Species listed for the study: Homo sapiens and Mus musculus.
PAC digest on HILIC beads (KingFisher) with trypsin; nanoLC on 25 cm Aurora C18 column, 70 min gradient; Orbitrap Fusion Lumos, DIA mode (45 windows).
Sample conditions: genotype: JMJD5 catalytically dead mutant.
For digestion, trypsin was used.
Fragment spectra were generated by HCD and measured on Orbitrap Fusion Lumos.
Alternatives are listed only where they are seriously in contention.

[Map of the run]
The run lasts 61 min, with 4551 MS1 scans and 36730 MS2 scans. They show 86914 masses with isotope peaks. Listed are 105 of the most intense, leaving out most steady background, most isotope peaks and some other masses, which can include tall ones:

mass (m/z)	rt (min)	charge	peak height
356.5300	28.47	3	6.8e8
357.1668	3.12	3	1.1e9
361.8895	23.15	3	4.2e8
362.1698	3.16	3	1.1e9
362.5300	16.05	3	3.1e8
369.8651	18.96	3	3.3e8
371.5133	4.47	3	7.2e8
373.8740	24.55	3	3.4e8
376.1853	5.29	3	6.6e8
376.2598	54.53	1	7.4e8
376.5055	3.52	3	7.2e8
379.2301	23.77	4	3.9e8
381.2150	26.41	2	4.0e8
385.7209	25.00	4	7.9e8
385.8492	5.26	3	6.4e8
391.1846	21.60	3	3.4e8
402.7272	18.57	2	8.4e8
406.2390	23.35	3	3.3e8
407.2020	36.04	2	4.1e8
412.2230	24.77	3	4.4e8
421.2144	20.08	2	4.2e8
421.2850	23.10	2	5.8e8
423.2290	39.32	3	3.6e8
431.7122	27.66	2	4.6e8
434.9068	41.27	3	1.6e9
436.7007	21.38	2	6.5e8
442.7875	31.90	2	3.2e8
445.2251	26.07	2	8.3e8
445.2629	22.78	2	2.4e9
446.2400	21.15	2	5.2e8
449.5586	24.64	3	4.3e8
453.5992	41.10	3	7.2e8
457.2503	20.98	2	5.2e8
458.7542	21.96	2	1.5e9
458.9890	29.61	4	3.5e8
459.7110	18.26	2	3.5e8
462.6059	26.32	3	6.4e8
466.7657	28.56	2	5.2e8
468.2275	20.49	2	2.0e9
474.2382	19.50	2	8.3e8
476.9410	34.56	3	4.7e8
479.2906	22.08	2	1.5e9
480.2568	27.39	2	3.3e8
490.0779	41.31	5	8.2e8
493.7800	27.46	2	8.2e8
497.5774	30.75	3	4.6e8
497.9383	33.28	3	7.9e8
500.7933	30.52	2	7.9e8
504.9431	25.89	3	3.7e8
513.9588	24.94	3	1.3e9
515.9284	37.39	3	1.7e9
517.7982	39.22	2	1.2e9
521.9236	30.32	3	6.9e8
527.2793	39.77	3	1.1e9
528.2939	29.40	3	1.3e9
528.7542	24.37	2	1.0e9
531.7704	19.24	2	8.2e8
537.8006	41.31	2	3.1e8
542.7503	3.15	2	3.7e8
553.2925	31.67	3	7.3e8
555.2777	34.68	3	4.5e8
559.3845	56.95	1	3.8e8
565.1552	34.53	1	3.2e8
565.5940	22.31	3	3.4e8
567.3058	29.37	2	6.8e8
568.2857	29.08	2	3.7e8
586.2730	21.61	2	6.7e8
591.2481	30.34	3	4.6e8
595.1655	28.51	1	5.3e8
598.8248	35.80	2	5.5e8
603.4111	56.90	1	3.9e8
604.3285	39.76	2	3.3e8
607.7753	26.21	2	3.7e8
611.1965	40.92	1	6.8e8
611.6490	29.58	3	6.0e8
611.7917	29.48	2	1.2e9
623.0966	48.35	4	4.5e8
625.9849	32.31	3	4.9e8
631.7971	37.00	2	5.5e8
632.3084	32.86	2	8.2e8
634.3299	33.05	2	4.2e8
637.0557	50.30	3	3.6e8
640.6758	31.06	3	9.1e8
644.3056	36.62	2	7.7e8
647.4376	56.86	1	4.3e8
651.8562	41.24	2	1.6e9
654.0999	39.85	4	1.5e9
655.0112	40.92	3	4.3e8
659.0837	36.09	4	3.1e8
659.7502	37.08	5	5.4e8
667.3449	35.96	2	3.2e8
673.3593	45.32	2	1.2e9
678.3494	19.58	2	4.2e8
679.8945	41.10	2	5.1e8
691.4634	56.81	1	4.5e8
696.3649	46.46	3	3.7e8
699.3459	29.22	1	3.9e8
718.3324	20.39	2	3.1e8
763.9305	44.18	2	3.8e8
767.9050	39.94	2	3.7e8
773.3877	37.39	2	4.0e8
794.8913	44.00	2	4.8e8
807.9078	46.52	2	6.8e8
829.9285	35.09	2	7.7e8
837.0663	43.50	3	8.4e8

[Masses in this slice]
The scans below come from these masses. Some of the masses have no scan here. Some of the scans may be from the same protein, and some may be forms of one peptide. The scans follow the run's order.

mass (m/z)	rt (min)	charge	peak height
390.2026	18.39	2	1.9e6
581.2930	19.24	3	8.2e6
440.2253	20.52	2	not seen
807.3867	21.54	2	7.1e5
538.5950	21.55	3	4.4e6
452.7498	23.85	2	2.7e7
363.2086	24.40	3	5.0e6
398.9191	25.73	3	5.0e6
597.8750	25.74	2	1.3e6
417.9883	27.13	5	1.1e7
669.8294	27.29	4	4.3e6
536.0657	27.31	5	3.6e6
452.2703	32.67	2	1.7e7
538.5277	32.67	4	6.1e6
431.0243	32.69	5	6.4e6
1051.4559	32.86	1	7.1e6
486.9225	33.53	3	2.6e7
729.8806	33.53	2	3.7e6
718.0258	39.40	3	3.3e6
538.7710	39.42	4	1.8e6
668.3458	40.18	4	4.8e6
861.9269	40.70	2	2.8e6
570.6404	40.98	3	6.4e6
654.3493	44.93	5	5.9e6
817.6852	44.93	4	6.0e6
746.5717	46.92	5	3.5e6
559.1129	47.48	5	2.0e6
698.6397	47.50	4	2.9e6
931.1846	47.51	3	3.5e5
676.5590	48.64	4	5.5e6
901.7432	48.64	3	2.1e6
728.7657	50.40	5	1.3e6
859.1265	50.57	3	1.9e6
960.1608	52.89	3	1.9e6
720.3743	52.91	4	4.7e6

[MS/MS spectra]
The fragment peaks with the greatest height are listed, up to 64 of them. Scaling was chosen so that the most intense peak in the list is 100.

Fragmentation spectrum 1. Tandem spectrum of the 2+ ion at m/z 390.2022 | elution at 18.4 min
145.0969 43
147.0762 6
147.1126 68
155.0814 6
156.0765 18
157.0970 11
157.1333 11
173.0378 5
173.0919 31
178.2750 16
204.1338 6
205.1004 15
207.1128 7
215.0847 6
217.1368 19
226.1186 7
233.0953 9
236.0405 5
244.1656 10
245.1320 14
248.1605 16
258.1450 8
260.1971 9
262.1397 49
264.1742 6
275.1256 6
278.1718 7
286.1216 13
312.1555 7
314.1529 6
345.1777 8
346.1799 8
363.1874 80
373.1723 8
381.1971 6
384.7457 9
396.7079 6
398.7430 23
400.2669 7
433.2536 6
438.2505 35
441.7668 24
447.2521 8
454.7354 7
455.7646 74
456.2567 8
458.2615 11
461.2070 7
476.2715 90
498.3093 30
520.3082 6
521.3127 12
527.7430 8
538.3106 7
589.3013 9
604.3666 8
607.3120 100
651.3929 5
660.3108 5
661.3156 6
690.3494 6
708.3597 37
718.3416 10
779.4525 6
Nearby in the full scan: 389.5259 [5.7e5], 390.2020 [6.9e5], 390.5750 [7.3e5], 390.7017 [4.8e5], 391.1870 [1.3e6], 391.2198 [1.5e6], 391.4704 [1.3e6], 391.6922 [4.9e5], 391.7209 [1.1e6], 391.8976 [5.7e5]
Best match: ATMLTDK (prob. 99%)
From: Ral GTPase-activating protein subunit alpha-1 (RALGAPA1, Q6GYQ0)
Peak assignments: 147.1126: y1; 262.1397: y2; 363.1874: y3; 476.2715: y4; 607.3120: y5; 708.3597: y6; 173.0919: b2; 345.1777: y3-18; 458.2615: y4-18; 589.3013: y5-18; 690.3494: y6-18; 155.0814: b2-18; 286.1216: b3-18; 145.0969: a2; 381.1971: precursor-18^2; 205.1004: internal TM-28; 215.0847: internal TM-18; 217.1368: internal ML-28; 233.0953: internal TM; 245.1320: internal ML; 346.1799: internal TML; 461.2070: internal MLTD

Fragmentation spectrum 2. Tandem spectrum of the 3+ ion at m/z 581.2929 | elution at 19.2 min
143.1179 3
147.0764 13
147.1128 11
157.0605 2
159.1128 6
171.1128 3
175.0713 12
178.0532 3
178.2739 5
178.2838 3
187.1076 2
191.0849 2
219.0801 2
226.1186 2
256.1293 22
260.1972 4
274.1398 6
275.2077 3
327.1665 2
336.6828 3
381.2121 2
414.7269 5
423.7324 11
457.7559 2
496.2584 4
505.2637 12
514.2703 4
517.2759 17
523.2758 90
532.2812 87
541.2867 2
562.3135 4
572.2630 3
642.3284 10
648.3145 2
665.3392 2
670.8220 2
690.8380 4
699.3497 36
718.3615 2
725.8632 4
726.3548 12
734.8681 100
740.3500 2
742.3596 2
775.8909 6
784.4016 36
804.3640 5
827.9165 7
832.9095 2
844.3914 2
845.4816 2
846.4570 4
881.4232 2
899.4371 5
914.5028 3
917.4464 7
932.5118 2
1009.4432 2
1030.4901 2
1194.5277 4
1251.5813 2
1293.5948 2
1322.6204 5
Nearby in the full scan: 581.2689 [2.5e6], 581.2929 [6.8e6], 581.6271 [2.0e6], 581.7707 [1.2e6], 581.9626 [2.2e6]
Best match: SSVANC(cam)YIRNSTNKK (prob. 99%)
From: E3 ubiquitin-protein ligase TRIM37 (TRIM37, O94972)
Peak assignments: 147.1128: y1; 275.2077: y2; 562.3135: y9^2; 642.3284: y10^2; 699.3497: y11^2; 734.8681: y12^2; 784.4016: y13^2; 827.9165: y14^2; 175.0713: b2; 274.1398: b3; 690.8380: y11-17^2; 725.8632: y12-18^2; 726.3548: y12-17^2; 775.8909: y13-17^2; 157.0605: b2-18; 256.1293: b3-18; 327.1665: b4-18; 147.0764: a2; 143.1179: internal VA-28; 159.1128: internal SV-28; 171.1128: internal VA; 187.1076: internal SV

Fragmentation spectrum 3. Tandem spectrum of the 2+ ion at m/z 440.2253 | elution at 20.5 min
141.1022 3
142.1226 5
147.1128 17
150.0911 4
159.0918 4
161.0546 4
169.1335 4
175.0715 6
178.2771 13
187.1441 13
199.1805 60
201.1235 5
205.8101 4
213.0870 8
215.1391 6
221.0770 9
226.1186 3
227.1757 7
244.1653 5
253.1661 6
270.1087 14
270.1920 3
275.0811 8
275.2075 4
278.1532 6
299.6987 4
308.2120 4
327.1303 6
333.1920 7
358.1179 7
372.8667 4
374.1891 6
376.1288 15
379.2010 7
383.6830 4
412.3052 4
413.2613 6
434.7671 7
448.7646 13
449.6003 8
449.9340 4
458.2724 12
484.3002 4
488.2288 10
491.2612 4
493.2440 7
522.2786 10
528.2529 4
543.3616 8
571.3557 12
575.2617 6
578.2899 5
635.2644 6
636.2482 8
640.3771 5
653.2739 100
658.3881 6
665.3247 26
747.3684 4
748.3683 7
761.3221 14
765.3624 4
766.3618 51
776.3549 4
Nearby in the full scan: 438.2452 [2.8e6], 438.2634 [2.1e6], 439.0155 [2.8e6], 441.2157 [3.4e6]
Best match: LIC(cam)NTMK (prob. 99%)
From: Ral GTPase-activating protein subunit alpha-1 (RALGAPA1, Q6GYQ0)
Peak assignments: 147.1128: y1; 278.1532: y2; 379.2010: y3; 493.2440: y4; 653.2739: y5; 766.3618: y6; 383.6830: y6^2; 227.1757: b2; 635.2644: y5-18; 636.2482: y5-17; 199.1805: a2; 275.0811: internal C(cam)N; 358.1179: internal C(cam)NT-18; 376.1288: internal C(cam)NT

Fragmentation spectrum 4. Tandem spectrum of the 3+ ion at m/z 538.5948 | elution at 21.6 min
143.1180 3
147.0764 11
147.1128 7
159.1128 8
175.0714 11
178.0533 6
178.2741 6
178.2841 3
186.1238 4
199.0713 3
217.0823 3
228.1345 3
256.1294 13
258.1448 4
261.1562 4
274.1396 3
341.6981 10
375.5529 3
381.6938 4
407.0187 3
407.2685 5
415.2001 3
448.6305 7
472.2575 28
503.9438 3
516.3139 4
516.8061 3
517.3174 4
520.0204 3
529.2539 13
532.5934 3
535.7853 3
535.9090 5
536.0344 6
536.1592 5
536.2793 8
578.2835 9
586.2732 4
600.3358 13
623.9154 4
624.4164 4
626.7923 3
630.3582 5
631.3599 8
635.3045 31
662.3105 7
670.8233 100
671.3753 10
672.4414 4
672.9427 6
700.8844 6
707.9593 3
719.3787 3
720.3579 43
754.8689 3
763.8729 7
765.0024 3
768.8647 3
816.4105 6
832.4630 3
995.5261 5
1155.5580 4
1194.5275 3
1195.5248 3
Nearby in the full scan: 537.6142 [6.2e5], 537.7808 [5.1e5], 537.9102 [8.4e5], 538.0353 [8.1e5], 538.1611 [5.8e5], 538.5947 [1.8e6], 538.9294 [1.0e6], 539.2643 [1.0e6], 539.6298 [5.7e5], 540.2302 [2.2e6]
Compared with scan 2, this peptide measures about 128.09 Da lighter. Shared peaks include scan 2's b2, b3 and y1. Shifted by that mass, divided by the ion's charge: scan 2's y10^2 to 578.2835 (y9^2 here), y11^2 to 635.3045 (y10^2 here), y12^2 to 670.8233 (y11^2 here), y13^2 to 720.3579 (y12^2 here), y14^2 to 763.8729 (y13^2 here).
Best match: SSVANC(cam)YIRNSTNK (prob. 99%)
From: E3 ubiquitin-protein ligase TRIM37 (TRIM37, O94972)
Peak assignments: 147.1128: y1; 261.1562: y2; 719.3787: y6; 832.4630: y7; 995.5261: y8; 1155.5580: y9; 578.2835: y9^2; 635.3045: y10^2; 670.8233: y11^2; 720.3579: y12^2; 763.8729: y13^2; 175.0714: b2; 274.1396: b3; 626.7923: b11^2; 662.3105: y11-17^2; 754.8689: y13-18^2; 256.1294: b3-18; 147.0764: a2; 532.5934: precursor-18^3; 258.1448: internal SVA

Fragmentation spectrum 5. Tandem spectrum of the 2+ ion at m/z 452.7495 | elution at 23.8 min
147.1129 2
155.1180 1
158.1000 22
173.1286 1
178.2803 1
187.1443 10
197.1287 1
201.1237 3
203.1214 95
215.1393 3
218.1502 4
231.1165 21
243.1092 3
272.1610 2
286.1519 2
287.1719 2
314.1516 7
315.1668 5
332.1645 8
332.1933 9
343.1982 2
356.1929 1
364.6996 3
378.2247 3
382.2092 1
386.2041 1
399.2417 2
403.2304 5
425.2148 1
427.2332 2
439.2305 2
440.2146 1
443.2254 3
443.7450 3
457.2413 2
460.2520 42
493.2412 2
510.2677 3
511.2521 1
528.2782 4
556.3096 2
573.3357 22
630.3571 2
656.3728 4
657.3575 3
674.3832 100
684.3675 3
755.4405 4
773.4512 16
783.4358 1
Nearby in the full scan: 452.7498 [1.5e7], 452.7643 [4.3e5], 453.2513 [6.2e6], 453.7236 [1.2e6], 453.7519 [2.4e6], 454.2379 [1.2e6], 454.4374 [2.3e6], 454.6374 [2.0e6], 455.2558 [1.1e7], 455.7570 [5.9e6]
Best match: MVTLGANAK (prob. 99%)
From: E3 ubiquitin-protein ligase TRIM37 (TRIM37, O94972)
Peak assignments: 147.1129: y1; 218.1502: y2; 332.1933: y3; 403.2304: y4; 460.2520: y5; 573.3357: y6; 287.1719: y6^2; 674.3832: y7; 773.4512: y8; 231.1165: b2; 332.1645: b3; 201.1237: y2-17; 315.1668: y3-17; 386.2041: y4-17; 443.2254: y5-17; 556.3096: y6-17; 656.3728: y7-18; 657.3575: y7-17; 755.4405: y8-18; 378.2247: y8-18^2; 314.1516: b3-18; 427.2332: b4-18; 203.1214: a2; 443.7450: precursor-18^2; 187.1443: internal TL-28; 197.1287: internal TL-18; 215.1393: internal TL; 243.1092: internal GAN; 272.1610: internal TLG; 343.1982: internal TLGA; 356.1929: internal LGAN

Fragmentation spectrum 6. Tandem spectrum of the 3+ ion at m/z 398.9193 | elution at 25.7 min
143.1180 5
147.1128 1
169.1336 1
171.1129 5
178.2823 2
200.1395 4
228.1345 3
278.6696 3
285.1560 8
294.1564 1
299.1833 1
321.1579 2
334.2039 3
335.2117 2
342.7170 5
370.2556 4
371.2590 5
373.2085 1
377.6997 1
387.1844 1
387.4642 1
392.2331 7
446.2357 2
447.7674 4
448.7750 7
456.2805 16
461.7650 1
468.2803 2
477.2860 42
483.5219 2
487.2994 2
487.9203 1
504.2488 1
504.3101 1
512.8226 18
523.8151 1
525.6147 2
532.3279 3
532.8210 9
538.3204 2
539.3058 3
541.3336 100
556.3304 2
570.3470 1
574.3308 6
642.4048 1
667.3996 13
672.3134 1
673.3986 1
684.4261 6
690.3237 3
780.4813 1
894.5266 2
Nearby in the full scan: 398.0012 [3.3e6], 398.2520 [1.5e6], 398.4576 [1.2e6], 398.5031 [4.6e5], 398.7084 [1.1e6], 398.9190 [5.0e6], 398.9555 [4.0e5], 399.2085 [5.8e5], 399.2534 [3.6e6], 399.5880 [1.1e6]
Best match: IGLNLPAGRRK (prob. 98%)
From: Transcription factor AP-2-alpha (TFAP2A, P05549) (or a close relative)
Peak assignments: 147.1128: y1; 684.4261: y6; 342.7170: y6^2; 456.2805: y8^2; 512.8226: y9^2; 541.3336: y10^2; 171.1129: b2; 570.3470: y5-17; 667.3996: y6-17; 334.2039: y6-17^2; 780.4813: y7-17; 894.5266: y8-17; 447.7674: y8-17^2; 504.3101: y9-17^2; 532.8210: y10-17^2; 143.1180: a2; 200.1395: internal LN-28; 228.1345: internal LN; 285.1560: internal GLN; 538.3204: internal PAGRR

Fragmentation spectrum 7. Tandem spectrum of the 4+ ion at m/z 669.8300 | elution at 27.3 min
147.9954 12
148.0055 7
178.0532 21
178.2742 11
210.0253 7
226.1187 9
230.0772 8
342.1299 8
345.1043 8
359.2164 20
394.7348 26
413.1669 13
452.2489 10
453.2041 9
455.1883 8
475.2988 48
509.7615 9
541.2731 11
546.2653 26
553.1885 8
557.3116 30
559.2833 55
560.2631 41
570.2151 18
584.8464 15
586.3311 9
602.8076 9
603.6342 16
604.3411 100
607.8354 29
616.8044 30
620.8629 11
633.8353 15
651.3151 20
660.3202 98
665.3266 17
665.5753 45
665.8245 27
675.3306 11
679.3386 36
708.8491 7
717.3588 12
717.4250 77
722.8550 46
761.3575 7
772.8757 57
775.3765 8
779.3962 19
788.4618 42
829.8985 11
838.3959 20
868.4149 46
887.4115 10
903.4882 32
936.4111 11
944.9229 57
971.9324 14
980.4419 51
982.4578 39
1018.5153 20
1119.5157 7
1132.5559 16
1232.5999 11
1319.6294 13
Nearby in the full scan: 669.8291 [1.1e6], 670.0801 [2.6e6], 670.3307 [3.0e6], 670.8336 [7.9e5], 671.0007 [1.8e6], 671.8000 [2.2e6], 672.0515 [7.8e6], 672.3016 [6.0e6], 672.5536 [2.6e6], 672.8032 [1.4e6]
Best match: SRDLSPPDNHLSPQNDDALETRAK (prob. 99%)
From: E3 ubiquitin-protein ligase TRIM37 (TRIM37, O94972)
Peak assignments: 475.2988: y4; 604.3411: y5; 717.4250: y6; 359.2164: y6^2; 788.4618: y7; 394.7348: y7^2; 903.4882: y8; 452.2489: y8^2; 1018.5153: y9; 509.7615: y9^2; 1132.5559: y10; 679.3386: y12^2; 722.8550: y13^2; 779.3962: y14^2; 603.6342: y16^3; 559.2833: b5; 868.4149: b8; 982.4578: b9; 1119.5157: b10; 560.2631: b10^2; 1232.5999: b11; 616.8044: b11^2; 1319.6294: b12; 660.3202: b12^2; 708.8491: b13^2; 772.8757: b14^2; 829.8985: b15^2; 887.4115: b16^2; 944.9229: b17^2; 980.4419: b18^2; 586.3311: y5-18; 541.2731: b5-18; 651.3151: b12-18^2; 936.4111: b17-17^2; 971.9324: b18-17^2; 665.3266: precursor-18^4; 665.5753: precursor-17^4; 226.1187: internal PQ; 230.0772: internal DN; 345.1043: internal NDD; 455.1883: internal PQND; 570.2151: internal PQNDD; 665.8245: precursor-17^4 M+1

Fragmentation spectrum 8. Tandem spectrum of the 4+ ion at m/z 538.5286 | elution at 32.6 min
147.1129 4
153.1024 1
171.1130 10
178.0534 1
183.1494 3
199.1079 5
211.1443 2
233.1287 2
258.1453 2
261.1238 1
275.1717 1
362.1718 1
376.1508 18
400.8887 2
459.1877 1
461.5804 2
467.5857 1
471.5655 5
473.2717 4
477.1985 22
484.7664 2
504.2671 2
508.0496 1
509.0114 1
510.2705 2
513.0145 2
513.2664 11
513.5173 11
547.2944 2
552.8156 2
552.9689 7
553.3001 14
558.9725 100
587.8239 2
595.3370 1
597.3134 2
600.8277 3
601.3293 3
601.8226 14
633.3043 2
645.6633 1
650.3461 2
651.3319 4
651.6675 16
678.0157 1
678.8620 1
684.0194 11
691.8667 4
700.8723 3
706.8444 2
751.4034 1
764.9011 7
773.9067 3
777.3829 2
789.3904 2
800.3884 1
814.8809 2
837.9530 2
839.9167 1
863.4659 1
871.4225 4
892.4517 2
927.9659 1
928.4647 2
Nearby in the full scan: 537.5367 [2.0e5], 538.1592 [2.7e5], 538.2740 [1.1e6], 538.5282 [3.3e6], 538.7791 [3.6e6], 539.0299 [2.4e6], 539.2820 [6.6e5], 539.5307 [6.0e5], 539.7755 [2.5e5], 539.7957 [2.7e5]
Best match: TPYDPRWMLAGRPHPTQK (prob. 90%)
From: Acetyl-CoA carboxylase 1 (ACACA, Q13085)
Peak assignments: 147.1129: y1; 275.1717: y2; 473.2717: y4; 552.8156: y10^2; 837.9530: y14^2; 558.9725: y14^3; 597.3134: y15^3; 651.6675: y16^3; 684.0194: y17^3; 513.2664: y17^4; 199.1079: b2; 362.1718: b3; 477.1985: b4; 839.9167: b14^2; 258.1453: y2-17; 459.1877: b4-18; 171.1130: a2; 233.1287: internal PY-28; 261.1238: internal PY; 376.1508: internal PYD; 513.5173: y17^4 M+1

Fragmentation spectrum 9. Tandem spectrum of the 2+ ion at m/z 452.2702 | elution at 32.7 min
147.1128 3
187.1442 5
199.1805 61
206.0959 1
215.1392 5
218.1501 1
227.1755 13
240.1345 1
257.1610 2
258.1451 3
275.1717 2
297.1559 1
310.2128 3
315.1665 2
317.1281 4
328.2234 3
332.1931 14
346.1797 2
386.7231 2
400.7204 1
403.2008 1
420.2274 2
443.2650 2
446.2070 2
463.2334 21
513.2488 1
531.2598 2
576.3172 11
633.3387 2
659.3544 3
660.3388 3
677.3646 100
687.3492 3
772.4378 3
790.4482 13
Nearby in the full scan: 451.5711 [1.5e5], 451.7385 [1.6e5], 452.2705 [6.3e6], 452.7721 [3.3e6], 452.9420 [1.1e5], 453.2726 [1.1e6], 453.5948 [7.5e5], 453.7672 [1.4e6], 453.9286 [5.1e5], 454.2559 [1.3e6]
Best match: LITLMGQK (prob. 99%)
From: E3 ubiquitin-protein ligase TRIM37 (TRIM37, O94972)
Peak assignments: 147.1128: y1; 275.1717: y2; 332.1931: y3; 463.2334: y4; 576.3172: y5; 677.3646: y6; 790.4482: y7; 227.1755: b2; 328.2234: b3; 257.1610: y2-18; 258.1451: y2-17; 315.1665: y3-17; 446.2070: y4-17; 659.3544: y6-18; 660.3388: y6-17; 772.4378: y7-18; 386.7231: y7-18^2; 310.2128: b3-18; 199.1805: a2; 443.2650: precursor-18^2; 187.1442: internal IT-28; 215.1392: internal IT; 317.1281: internal MGQ; 346.1797: internal TLM; 403.2008: internal TLMG

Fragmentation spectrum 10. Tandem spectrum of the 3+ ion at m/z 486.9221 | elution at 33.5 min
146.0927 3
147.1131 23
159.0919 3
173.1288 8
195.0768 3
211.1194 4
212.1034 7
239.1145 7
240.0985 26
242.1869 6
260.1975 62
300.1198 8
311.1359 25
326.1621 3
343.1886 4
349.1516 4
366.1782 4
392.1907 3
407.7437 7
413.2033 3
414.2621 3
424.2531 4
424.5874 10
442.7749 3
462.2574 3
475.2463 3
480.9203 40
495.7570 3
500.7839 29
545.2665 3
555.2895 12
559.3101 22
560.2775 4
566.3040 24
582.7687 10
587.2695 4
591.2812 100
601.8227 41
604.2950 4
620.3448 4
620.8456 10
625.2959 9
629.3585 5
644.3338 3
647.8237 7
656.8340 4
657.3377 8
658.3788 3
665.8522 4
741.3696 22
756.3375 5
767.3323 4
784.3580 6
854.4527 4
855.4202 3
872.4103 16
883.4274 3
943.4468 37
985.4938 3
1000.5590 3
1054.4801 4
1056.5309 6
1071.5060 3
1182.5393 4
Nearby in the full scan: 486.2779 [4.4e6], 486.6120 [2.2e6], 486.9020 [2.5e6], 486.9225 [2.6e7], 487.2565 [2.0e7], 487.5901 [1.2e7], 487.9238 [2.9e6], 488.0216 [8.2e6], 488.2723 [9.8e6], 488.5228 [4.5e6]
Best match: QQAMWRVPSDLK (prob. 99%)
From: E3 ubiquitin-protein ligase TRIM37 (TRIM37, O94972)
Peak assignments: 147.1131: y1; 260.1975: y2; 462.2574: y4; 559.3101: y5; 658.3788: y6; 407.7437: y7^2; 1000.5590: y8; 500.7839: y8^2; 566.3040: y9^2; 601.8227: y10^2; 665.8522: y11^2; 656.8340: b11^2; 242.1869: y2-18; 657.3377: y11-17^2; 239.1145: b2-18; 240.0985: b2-17; 311.1359: b3-17; 784.3580: b6-17; 392.1907: b6-18^2; 883.4274: b7-17; 1182.5393: b10-17; 591.2812: b10-18^2; 647.8237: b11-18^2; 480.9203: precursor-18^3; 300.1198: internal PSD; 343.1886: internal WR; 413.2033: internal PSDL; 545.2665: internal AMWR; 159.0919: imm. W

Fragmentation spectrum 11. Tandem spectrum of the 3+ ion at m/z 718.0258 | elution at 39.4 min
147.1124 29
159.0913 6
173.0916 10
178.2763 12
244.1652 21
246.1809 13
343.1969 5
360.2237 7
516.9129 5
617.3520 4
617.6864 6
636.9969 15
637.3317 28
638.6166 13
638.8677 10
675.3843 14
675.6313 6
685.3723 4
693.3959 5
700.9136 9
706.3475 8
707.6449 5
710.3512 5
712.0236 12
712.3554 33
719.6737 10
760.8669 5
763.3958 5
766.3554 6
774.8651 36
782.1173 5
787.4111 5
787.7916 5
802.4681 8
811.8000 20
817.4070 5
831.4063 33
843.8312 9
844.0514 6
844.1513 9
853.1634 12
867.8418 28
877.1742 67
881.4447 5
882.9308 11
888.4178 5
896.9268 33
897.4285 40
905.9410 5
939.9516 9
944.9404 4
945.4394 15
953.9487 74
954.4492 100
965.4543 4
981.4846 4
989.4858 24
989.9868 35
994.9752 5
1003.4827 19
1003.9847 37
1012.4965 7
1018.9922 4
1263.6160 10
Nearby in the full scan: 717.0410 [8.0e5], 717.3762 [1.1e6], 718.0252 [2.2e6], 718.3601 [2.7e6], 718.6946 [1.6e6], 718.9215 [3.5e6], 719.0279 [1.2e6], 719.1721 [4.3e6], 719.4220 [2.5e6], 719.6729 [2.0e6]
Best match: QDMARQLREYQELMNVK (prob. 90%)
From: Keratin, type II cytoskeletal 8 (KRT8, P05787) (or a close relative)
Peak assignments: 147.1124: y1; 246.1809: y2; 360.2237: y3; 636.9969: y15^3; 1012.4965: y16^2; 774.8651: b12^2; 831.4063: b13^2; 896.9268: b14^2; 953.9487: b15^2; 1003.4827: b16^2; 343.1969: y3-17; 1003.9847: y16-17^2; 766.3554: b12-17^2; 888.4178: b14-17^2; 944.9404: b15-18^2; 945.4394: b15-17^2; 994.9752: b16-17^2; 712.0236: precursor-18^3; 712.3554: precursor-17^3; 637.3317: y15^3 M+1; 897.4285: b14^2 M+1; 954.4492: b15^2 M+1

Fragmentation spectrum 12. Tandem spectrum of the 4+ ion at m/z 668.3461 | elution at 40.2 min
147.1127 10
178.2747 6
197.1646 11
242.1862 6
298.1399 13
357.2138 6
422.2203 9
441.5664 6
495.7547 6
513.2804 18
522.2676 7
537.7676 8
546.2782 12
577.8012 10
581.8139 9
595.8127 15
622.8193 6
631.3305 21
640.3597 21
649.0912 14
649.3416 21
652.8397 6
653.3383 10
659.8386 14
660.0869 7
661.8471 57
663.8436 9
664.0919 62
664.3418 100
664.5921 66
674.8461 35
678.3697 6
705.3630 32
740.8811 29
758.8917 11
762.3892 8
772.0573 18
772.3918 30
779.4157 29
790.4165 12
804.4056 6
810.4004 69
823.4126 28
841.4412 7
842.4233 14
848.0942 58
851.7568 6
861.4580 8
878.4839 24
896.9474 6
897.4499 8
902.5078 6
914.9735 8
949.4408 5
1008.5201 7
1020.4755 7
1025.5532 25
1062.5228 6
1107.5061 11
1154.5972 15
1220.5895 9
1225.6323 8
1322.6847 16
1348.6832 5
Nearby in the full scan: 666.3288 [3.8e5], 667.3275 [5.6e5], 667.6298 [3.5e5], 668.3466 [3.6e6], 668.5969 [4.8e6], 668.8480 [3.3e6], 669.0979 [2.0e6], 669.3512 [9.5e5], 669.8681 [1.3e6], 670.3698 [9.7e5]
Best match: KIDSQRDFTVASPAEFVTRFGGNK (prob. 99%)
From: Acetyl-CoA carboxylase 1 (ACACA, Q13085)
Peak assignments: 147.1127: y1; 522.2676: y5; 678.3697: y6; 779.4157: y7; 878.4839: y8; 1025.5532: y9; 513.2804: y9^2; 1154.5972: y10; 577.8012: y10^2; 1225.6323: y11; 1322.6847: y12; 661.8471: y12^2; 441.5664: y12^3; 705.3630: y13^2; 740.8811: y14^2; 790.4165: y15^2; 772.0573: y21^3; 810.4004: y22^3; 848.0942: y23^3; 242.1862: b2; 357.2138: b3; 422.2203: b7^2; 495.7547: b8^2; 546.2782: b9^2; 595.8127: b10^2; 631.3305: b11^2; 1348.6832: b12; 674.8461: b12^2; 758.8917: b14^2; 823.4126: b15^2; 896.9474: b16^2; 762.3892: y7-17; 861.4580: y8-17; 1008.5201: y9-17; 652.8397: y12-18^2; 653.3383: y12-17^2; 537.7676: b9-17^2; 622.8193: b11-17^2; 663.8436: precursor-18^4; 664.0919: precursor-17^4; 298.1399: internal PAE; 664.3418: precursor-17^4 M+1; 664.5921: precursor-17^4 M+2; 772.3918: y21^3 M+1; 897.4499: b16^2 M+1

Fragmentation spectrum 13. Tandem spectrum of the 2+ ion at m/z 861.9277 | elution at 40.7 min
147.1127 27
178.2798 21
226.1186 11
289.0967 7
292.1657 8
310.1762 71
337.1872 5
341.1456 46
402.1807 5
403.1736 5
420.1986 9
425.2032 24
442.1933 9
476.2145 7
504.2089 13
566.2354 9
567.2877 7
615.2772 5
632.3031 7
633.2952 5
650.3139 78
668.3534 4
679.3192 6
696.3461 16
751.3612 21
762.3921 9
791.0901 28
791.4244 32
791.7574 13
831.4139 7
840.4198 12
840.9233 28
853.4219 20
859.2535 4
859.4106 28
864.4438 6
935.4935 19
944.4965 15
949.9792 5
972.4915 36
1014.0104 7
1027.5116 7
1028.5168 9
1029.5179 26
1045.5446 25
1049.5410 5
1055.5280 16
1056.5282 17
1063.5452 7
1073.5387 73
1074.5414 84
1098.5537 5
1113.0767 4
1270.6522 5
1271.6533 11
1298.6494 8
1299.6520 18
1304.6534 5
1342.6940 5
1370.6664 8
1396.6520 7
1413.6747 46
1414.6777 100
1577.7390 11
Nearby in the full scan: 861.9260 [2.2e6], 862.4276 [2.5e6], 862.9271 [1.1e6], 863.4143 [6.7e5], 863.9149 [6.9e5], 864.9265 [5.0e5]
Best match: (carb)-GYRYLYLTPQDYK (prob. 85%)
From: Acetyl-CoA carboxylase 1 (ACACA, Q13085)
Peak assignments: 147.1127: y1; 310.1762: y2; 425.2032: y3; 650.3139: y5; 751.3612: y6; 864.4438: y7; 1027.5116: y8; 420.1986: b3; 696.3461: b5; 859.4106: b6; 972.4915: b7; 1073.5387: b8; 1298.6494: b10; 1413.6747: b11; 292.1657: y2-18; 632.3031: y5-18; 403.1736: b3-17; 566.2354: b4-17; 679.3192: b5-17; 1055.5280: b8-18; 1396.6520: b11-17; 668.3534: a5; 831.4139: a6; 944.4965: a7; 1045.5446: a8; 1270.6522: a10; 853.4219: precursor-17^2; 226.1186: internal PQ; 341.1456: internal PQD; 442.1933: internal TPQD; 504.2089: internal PQDY; 1056.5282: b8-18 M+1; 1074.5414: b8 M+1

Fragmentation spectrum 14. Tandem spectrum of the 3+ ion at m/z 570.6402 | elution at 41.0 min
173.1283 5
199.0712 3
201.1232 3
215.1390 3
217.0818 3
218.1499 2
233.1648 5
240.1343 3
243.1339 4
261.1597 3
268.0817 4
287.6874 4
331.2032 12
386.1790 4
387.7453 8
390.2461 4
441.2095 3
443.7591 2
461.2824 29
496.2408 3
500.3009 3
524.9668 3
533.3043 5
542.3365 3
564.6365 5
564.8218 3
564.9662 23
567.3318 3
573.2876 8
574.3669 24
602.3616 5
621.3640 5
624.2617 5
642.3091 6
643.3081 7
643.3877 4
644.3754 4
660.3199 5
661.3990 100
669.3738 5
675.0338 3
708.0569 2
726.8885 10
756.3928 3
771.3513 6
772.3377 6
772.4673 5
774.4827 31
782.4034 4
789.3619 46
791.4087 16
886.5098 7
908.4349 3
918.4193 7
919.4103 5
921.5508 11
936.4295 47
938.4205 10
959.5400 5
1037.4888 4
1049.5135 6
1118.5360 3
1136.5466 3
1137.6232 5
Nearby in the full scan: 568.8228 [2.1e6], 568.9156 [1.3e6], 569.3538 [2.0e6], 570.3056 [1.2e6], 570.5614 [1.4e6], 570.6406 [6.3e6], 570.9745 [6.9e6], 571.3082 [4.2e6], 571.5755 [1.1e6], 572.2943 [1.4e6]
Best match: KEDSISEFLSLARSK (prob. 99%)
From: G patch domain-containing protein 1 (GPATCH1, Q9BRR8)
Peak assignments: 390.2461: y3; 461.2824: y4; 574.3669: y5; 287.6874: y5^2; 661.3990: y6; 331.2032: y6^2; 774.4827: y7; 387.7453: y7^2; 921.5508: y8; 1137.6232: y10; 669.3738: y12^2; 726.8885: y13^2; 791.4087: y14^2; 573.2876: b5; 660.3199: b6; 789.3619: b7; 936.4295: b8; 1049.5135: b9; 1136.5466: b10; 782.4034: b14^2; 643.3877: y6-18; 644.3754: y6-17; 240.1343: b2-18; 642.3091: b6-18; 771.3513: b7-18; 772.3377: b7-17; 386.1790: b7-18^2; 918.4193: b8-18; 919.4103: b8-17; 1118.5360: b10-18; 908.4349: a8; 564.6365: precursor-18^3; 564.9662: precursor-17^3; 173.1283: internal SI-28; 199.0712: internal SE-18; 201.1232: internal SI; 217.0818: internal SE; 233.1648: internal FL-28; 261.1597: internal FL

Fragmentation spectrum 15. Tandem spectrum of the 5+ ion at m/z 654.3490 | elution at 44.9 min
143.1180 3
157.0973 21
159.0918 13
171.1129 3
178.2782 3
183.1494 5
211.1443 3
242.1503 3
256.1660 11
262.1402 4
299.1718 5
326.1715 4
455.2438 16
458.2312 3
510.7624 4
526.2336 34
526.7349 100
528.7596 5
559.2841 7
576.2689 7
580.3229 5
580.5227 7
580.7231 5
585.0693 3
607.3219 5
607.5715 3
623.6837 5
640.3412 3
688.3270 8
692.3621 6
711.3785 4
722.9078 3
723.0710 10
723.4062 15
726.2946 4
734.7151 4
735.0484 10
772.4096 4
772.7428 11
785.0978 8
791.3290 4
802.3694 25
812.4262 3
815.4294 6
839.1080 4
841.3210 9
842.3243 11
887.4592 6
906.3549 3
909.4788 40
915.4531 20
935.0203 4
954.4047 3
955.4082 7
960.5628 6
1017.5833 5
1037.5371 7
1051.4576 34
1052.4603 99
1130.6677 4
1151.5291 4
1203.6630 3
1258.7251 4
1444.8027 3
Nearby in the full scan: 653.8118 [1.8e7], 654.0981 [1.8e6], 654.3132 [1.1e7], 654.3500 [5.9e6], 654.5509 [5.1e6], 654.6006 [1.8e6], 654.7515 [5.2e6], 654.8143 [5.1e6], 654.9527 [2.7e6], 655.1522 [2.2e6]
Best match: DRSSIENLWGLQPRPPASLLQPTASYSRK (prob. 90%)
From: E3 ubiquitin-protein ligase TRIM37 (TRIM37, O94972)
Peak assignments: 640.3412: y5; 711.3785: y6; 812.4262: y7; 909.4788: y8; 455.2438: y8^2; 1037.5371: y9; 935.0203: y17^2; 623.6837: y17^3; 723.0710: y20^3; 785.0978: y21^3; 559.2841: b5; 688.3270: b6; 802.3694: b7; 915.4531: b8; 458.2312: b8^2; 510.7624: y9-17^2; 887.4592: a8; 299.1718: internal GLQ; 159.0918: imm. W; 723.4062: y20^3 M+1

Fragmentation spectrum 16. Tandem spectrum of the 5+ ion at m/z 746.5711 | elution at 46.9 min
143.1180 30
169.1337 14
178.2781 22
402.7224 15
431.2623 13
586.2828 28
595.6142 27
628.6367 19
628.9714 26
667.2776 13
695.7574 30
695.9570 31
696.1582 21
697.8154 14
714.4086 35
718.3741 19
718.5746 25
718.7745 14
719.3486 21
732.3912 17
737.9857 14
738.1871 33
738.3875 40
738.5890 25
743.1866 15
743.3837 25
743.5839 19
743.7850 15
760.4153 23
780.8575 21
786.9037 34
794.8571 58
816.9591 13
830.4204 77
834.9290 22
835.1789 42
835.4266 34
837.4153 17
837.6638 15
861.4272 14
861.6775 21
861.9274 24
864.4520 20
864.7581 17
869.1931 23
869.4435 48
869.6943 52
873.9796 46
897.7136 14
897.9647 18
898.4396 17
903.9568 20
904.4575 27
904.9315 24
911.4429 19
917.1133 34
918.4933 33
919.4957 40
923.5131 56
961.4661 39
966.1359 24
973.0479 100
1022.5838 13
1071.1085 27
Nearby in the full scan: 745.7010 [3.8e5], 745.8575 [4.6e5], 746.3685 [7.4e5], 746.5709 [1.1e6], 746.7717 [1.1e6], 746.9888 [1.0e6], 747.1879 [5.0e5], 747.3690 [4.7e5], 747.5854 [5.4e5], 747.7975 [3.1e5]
Best match: GLDPHQALFGTSGEHFNLFSGGSERAGDLGEIGLNK via the M+1 peak (prob. 90%)
From: G patch domain-containing protein 1 (GPATCH1, Q9BRR8)
Peak assignments: 431.2623: y4; 786.9037: y16^2; 830.4204: y17^2; 903.9568: y18^2; 917.1133: y27^3; 966.1359: y28^3; 719.3486: b7; 904.9315: b17^2; 961.4661: b18^2; 143.1180: a2; 904.4575: y18^2 M+1

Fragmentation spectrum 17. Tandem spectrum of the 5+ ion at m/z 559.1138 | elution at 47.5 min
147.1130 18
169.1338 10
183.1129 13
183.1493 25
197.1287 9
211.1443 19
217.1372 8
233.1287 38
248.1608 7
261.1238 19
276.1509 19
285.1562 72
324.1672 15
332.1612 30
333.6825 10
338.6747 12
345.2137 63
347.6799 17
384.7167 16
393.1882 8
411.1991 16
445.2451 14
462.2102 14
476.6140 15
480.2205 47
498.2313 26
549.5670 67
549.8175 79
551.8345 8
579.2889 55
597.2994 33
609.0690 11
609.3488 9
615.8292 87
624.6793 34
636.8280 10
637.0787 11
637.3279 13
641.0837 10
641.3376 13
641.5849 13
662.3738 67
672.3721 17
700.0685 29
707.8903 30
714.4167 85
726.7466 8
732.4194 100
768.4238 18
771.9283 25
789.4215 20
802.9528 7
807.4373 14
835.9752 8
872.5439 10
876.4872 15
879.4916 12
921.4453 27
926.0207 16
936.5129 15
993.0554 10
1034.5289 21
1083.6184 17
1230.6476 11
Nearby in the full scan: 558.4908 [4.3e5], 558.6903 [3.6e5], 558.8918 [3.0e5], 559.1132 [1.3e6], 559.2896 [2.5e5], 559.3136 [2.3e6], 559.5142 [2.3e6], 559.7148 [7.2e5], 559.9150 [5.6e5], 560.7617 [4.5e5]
Best match: SVHSSVPLLNSKDPIDRIIEFVPTK (prob. 99%)
From: Acetyl-CoA carboxylase 1 (ACACA, Q13085)
Peak assignments: 147.1130: y1; 248.1608: y2; 345.2137: y3; 551.8345: y9^2; 609.3488: y10^2; 714.4167: y12^2; 476.6140: y12^3; 771.9283: y13^2; 835.9752: y14^2; 879.4916: y15^2; 936.5129: y16^2; 624.6793: y16^3; 993.0554: y17^2; 662.3738: y17^3; 700.0685: y18^3; 732.4194: y19^3; 324.1672: b3; 411.1991: b4; 498.2313: b5; 597.2994: b6; 347.6799: b7^2; 807.4373: b8; 393.1882: b4-18; 480.2205: b5-18; 579.2889: b6-18; 338.6747: b7-18^2; 789.4215: b8-18; 169.1338: internal VP-28; 183.1493: internal PL-28; 197.1287: internal VP; 211.1443: internal PL; 445.2451: internal FVPT

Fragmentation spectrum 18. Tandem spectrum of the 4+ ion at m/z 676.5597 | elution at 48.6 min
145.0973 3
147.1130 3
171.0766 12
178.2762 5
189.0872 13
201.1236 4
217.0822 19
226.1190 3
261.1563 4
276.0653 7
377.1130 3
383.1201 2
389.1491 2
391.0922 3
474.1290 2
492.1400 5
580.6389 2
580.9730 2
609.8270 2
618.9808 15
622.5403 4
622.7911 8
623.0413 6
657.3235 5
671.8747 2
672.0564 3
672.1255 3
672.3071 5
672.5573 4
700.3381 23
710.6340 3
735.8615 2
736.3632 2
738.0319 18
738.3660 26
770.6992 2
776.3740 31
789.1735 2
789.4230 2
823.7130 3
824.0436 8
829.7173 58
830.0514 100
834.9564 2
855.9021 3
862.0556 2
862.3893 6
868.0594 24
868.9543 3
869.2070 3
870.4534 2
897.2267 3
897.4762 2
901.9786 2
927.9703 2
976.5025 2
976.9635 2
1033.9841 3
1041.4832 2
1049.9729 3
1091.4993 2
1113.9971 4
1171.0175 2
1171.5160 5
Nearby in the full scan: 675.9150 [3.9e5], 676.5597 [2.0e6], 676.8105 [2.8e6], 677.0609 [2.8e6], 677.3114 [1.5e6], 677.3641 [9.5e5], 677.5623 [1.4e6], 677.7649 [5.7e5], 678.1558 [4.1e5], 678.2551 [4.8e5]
Best match: TDC(cam)DIEDDRLAAMFREFTQQNK (prob. 99%)
From: Acetyl-CoA carboxylase 1 (ACACA, Q13085)
Peak assignments: 147.1130: y1; 261.1563: y2; 700.3381: y11^2; 735.8615: y12^2; 870.4534: y14^2; 580.6389: y14^3; 927.9703: y15^2; 618.9808: y15^3; 657.3235: y16^3; 738.0319: y18^3; 776.3740: y19^3; 829.7173: y20^3; 622.5403: y20^4; 868.0594: y21^3; 217.0822: b2; 377.1130: b3; 492.1400: b4; 976.9635: y16-17^2; 1041.4832: y17-17^2; 474.1290: b4-18; 189.0872: a2; 672.0564: precursor-18^4; 672.3071: precursor-17^4; 276.0653: internal DC(cam); 389.1491: internal C(cam)DI; 391.0922: internal DC(cam)D; 580.9730: y14^3 M+1; 622.7911: y20^4 M+1; 623.0413: y20^4 M+2; 672.5573: precursor-17^4 M+1; 736.3632: y12^2 M+1; 738.3660: y18^3 M+1; 830.0514: y20^3 M+1

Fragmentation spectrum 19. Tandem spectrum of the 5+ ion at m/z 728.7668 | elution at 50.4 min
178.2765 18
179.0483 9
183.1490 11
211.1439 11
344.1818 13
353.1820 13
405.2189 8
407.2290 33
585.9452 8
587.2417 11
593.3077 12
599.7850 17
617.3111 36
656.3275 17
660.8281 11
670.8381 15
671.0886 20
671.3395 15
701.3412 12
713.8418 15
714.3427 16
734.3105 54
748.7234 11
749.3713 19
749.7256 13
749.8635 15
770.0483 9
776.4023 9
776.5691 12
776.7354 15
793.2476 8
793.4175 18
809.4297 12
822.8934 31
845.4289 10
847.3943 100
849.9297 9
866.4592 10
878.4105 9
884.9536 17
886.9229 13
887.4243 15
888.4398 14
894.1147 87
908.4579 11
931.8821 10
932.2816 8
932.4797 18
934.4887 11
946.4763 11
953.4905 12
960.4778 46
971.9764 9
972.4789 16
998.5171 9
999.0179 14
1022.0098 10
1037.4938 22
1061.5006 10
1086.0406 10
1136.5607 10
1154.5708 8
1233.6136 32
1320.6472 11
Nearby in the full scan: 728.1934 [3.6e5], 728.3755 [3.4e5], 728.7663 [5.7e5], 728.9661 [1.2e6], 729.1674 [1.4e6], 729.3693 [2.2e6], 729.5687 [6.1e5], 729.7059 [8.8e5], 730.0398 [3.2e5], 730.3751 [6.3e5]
Best match: (carb)-EREEFLIPIYHQVAVQFADLHDTPGRMQEK (prob. 50%)
From: Acetyl-CoA carboxylase 1 (ACACA, Q13085), if the peptide is right
Peak assignments: 845.4289: y7; 946.4763: y8; 1061.5006: y9; 599.7850: y10^2; 656.3275: y11^2; 713.8418: y12^2; 822.8934: y14^2; 886.9229: y15^2; 971.9764: y17^2; 894.1147: y23^3; 587.2417: b4; 734.3105: b5; 847.3943: b6; 960.4778: b7; 884.9536: b14^2; 934.4887: b15^2; 998.5171: b16^2; 878.4105: y15-17^2; 932.4797: a7; 183.1490: internal IP-28; 211.1439: internal IP; 714.3427: y12^2 M+1; 887.4243: y15^2 M+1; 972.4789: y17^2 M+1; 999.0179: b16^2 M+1

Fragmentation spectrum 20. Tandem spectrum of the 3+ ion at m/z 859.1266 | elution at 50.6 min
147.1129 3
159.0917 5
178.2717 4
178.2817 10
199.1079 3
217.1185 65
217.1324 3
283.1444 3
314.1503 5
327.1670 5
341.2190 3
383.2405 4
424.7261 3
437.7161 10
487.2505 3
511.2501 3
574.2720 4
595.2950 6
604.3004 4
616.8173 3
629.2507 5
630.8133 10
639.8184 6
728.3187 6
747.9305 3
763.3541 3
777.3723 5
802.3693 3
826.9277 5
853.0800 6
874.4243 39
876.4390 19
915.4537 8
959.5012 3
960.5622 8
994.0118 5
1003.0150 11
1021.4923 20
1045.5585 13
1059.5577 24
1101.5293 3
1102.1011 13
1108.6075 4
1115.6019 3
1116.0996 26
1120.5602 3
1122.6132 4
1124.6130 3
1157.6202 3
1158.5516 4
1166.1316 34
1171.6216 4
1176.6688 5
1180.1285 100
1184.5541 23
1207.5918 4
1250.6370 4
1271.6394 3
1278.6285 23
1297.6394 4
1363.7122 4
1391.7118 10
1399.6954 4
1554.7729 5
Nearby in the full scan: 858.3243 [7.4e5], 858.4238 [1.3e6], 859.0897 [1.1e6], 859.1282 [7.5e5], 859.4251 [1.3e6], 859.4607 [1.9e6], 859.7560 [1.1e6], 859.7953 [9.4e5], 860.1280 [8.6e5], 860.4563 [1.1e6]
Best match: DRSSIENLWGLQPRPPASLLQPT (prob. 99%)
From: E3 ubiquitin-protein ligase TRIM37 (TRIM37, O94972)
Peak assignments: 217.1185: y2; 1176.6688: y11; 802.3693: b7; 915.4537: b8; 1101.5293: b9; 1158.5516: b10; 1271.6394: b11; 1399.6954: b12; 826.9277: b14^2; 959.5012: b17^2; 1003.0150: b18^2; 1059.5577: b19^2; 1116.0996: b20^2; 1180.1285: b21^2; 199.1079: y2-18; 327.1670: y3-18; 994.0118: b18-18^2; 1171.6216: b21-17^2; 159.0917: imm. W

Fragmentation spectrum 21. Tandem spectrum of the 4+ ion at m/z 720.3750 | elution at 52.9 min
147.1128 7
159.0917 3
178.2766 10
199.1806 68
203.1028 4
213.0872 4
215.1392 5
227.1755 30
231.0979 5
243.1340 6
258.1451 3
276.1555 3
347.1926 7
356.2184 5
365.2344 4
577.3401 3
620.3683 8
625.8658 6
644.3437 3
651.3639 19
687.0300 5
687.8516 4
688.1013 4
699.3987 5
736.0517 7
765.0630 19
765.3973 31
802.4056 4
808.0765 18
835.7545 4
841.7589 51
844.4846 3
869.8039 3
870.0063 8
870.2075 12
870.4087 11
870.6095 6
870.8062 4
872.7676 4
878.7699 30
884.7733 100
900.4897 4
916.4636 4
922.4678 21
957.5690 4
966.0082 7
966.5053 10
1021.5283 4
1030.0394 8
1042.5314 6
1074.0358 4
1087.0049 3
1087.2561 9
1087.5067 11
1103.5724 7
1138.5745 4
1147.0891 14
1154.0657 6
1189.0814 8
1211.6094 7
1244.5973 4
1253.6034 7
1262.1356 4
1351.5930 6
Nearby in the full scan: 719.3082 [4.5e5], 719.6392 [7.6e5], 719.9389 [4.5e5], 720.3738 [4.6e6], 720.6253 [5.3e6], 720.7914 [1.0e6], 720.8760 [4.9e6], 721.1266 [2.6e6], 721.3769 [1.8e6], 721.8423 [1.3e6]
Best match: LLETESFQMNRIDTGWLDRLIAEK (prob. 99%)
From: Acetyl-CoA carboxylase 1 (ACACA, Q13085)
Peak assignments: 147.1128: y1; 276.1555: y2; 347.1926: y3; 365.2344: y6^2; 844.4846: y7; 957.5690: y8; 651.3639: y11^2; 900.4897: y15^2; 966.0082: y16^2; 644.3437: y16^3; 1030.0394: y17^2; 687.0300: y17^3; 1103.5724: y18^2; 736.0517: y18^3; 1147.0891: y19^2; 765.0630: y19^3; 1211.6094: y20^2; 808.0765: y20^3; 1262.1356: y21^2; 841.7589: y21^3; 884.7733: y22^3; 922.4678: y23^3; 227.1755: b2; 356.2184: b3; 258.1451: y2-18; 1021.5283: y17-17^2; 1138.5745: y19-17^2; 199.1806: a2; 203.1028: internal ET-28; 213.0872: internal ET-18; 215.1392: internal LE-28; 231.0979: internal ET; 243.1340: internal LE; 159.0917: imm. W; 765.3973: y19^3 M+1; 966.5053: y16^2 M+1

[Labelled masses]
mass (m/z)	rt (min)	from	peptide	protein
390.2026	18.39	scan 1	ATMLTDK	RALGAPA1
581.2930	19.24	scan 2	SSVANC(cam)YIRNSTNKK	TRIM37
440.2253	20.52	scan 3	LIC(cam)NTMK	RALGAPA1
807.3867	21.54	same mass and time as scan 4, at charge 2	SSVANC(cam)YIRNSTNK	TRIM37
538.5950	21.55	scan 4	SSVANC(cam)YIRNSTNK	TRIM37
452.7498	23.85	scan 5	MVTLGANAK	TRIM37
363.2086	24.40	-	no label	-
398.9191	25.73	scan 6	IGLNLPAGRRK	TFAP2A (or a close relative)
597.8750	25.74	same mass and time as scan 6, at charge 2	IGLNLPAGRRK	TFAP2A (or a close relative)
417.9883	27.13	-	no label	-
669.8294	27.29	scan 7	SRDLSPPDNHLSPQNDDALETRAK	TRIM37
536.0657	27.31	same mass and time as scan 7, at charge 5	SRDLSPPDNHLSPQNDDALETRAK	TRIM37
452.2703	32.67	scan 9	LITLMGQK	TRIM37
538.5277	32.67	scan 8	TPYDPRWMLAGRPHPTQK	ACACA
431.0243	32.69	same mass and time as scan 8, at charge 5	TPYDPRWMLAGRPHPTQK	ACACA
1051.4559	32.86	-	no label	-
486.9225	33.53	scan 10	QQAMWRVPSDLK	TRIM37
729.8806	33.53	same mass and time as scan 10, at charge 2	QQAMWRVPSDLK	TRIM37
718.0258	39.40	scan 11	QDMARQLREYQELMNVK	KRT8 (or a close relative)
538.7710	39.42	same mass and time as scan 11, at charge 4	QDMARQLREYQELMNVK	KRT8 (or a close relative)
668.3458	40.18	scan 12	KIDSQRDFTVASPAEFVTRFGGNK	ACACA
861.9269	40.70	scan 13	(carb)-GYRYLYLTPQDYK	ACACA
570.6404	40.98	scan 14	KEDSISEFLSLARSK	GPATCH1
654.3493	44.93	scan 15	DRSSIENLWGLQPRPPASLLQPTASYSRK	TRIM37
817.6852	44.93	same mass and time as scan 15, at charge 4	DRSSIENLWGLQPRPPASLLQPTASYSRK	TRIM37
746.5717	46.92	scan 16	GLDPHQALFGTSGEHFNLFSGGSERAGDLGEIGLNK via the M+1 peak	GPATCH1
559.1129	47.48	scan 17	SVHSSVPLLNSKDPIDRIIEFVPTK	ACACA
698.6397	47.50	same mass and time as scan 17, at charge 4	SVHSSVPLLNSKDPIDRIIEFVPTK	ACACA
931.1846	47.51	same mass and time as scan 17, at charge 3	SVHSSVPLLNSKDPIDRIIEFVPTK	ACACA
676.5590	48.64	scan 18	TDC(cam)DIEDDRLAAMFREFTQQNK	ACACA
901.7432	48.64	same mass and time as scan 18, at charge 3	TDC(cam)DIEDDRLAAMFREFTQQNK	ACACA
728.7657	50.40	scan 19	(carb)-EREEFLIPIYHQVAVQFADLHDTPGRMQEK (uncertain)	ACACA, if the peptide is right
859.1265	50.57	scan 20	DRSSIENLWGLQPRPPASLLQPT	TRIM37
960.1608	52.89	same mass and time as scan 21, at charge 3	LLETESFQMNRIDTGWLDRLIAEK	ACACA
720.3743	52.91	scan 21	LLETESFQMNRIDTGWLDRLIAEK	ACACA

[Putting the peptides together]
- Scans 1 and 3: 2 peptides of Ral GTPase-activating protein subunit alpha-1 (RALGAPA1, Q6GYQ0). These scans cover residues 1134-1140 and 1151-1157 of its 2036 residues.
- Scans 2, 4, 5, 7, 9, 10, 15 and 20: 8 peptides of E3 ubiquitin-protein ligase TRIM37 (TRIM37, O94972). These scans cover residues 201-208, 450-473, 627-655, 662-673, 743-757 and 855-863 of its 964 residues.
- Scans 8, 12, 13, 17, 18 and 21: 6 peptides of Acetyl-CoA carboxylase 1 (ACACA, Q13085). These scans cover residues 93-116, 597-620, 1295-1316, 1747-1759 and 1905-1947 of its 2346 residues. Scan 19 may belong here too.
- Scans 14 and 16: 2 peptides of G patch domain-containing protein 1 (GPATCH1, Q9BRR8). These scans cover residues 240-275 and 692-706 of its 931 residues.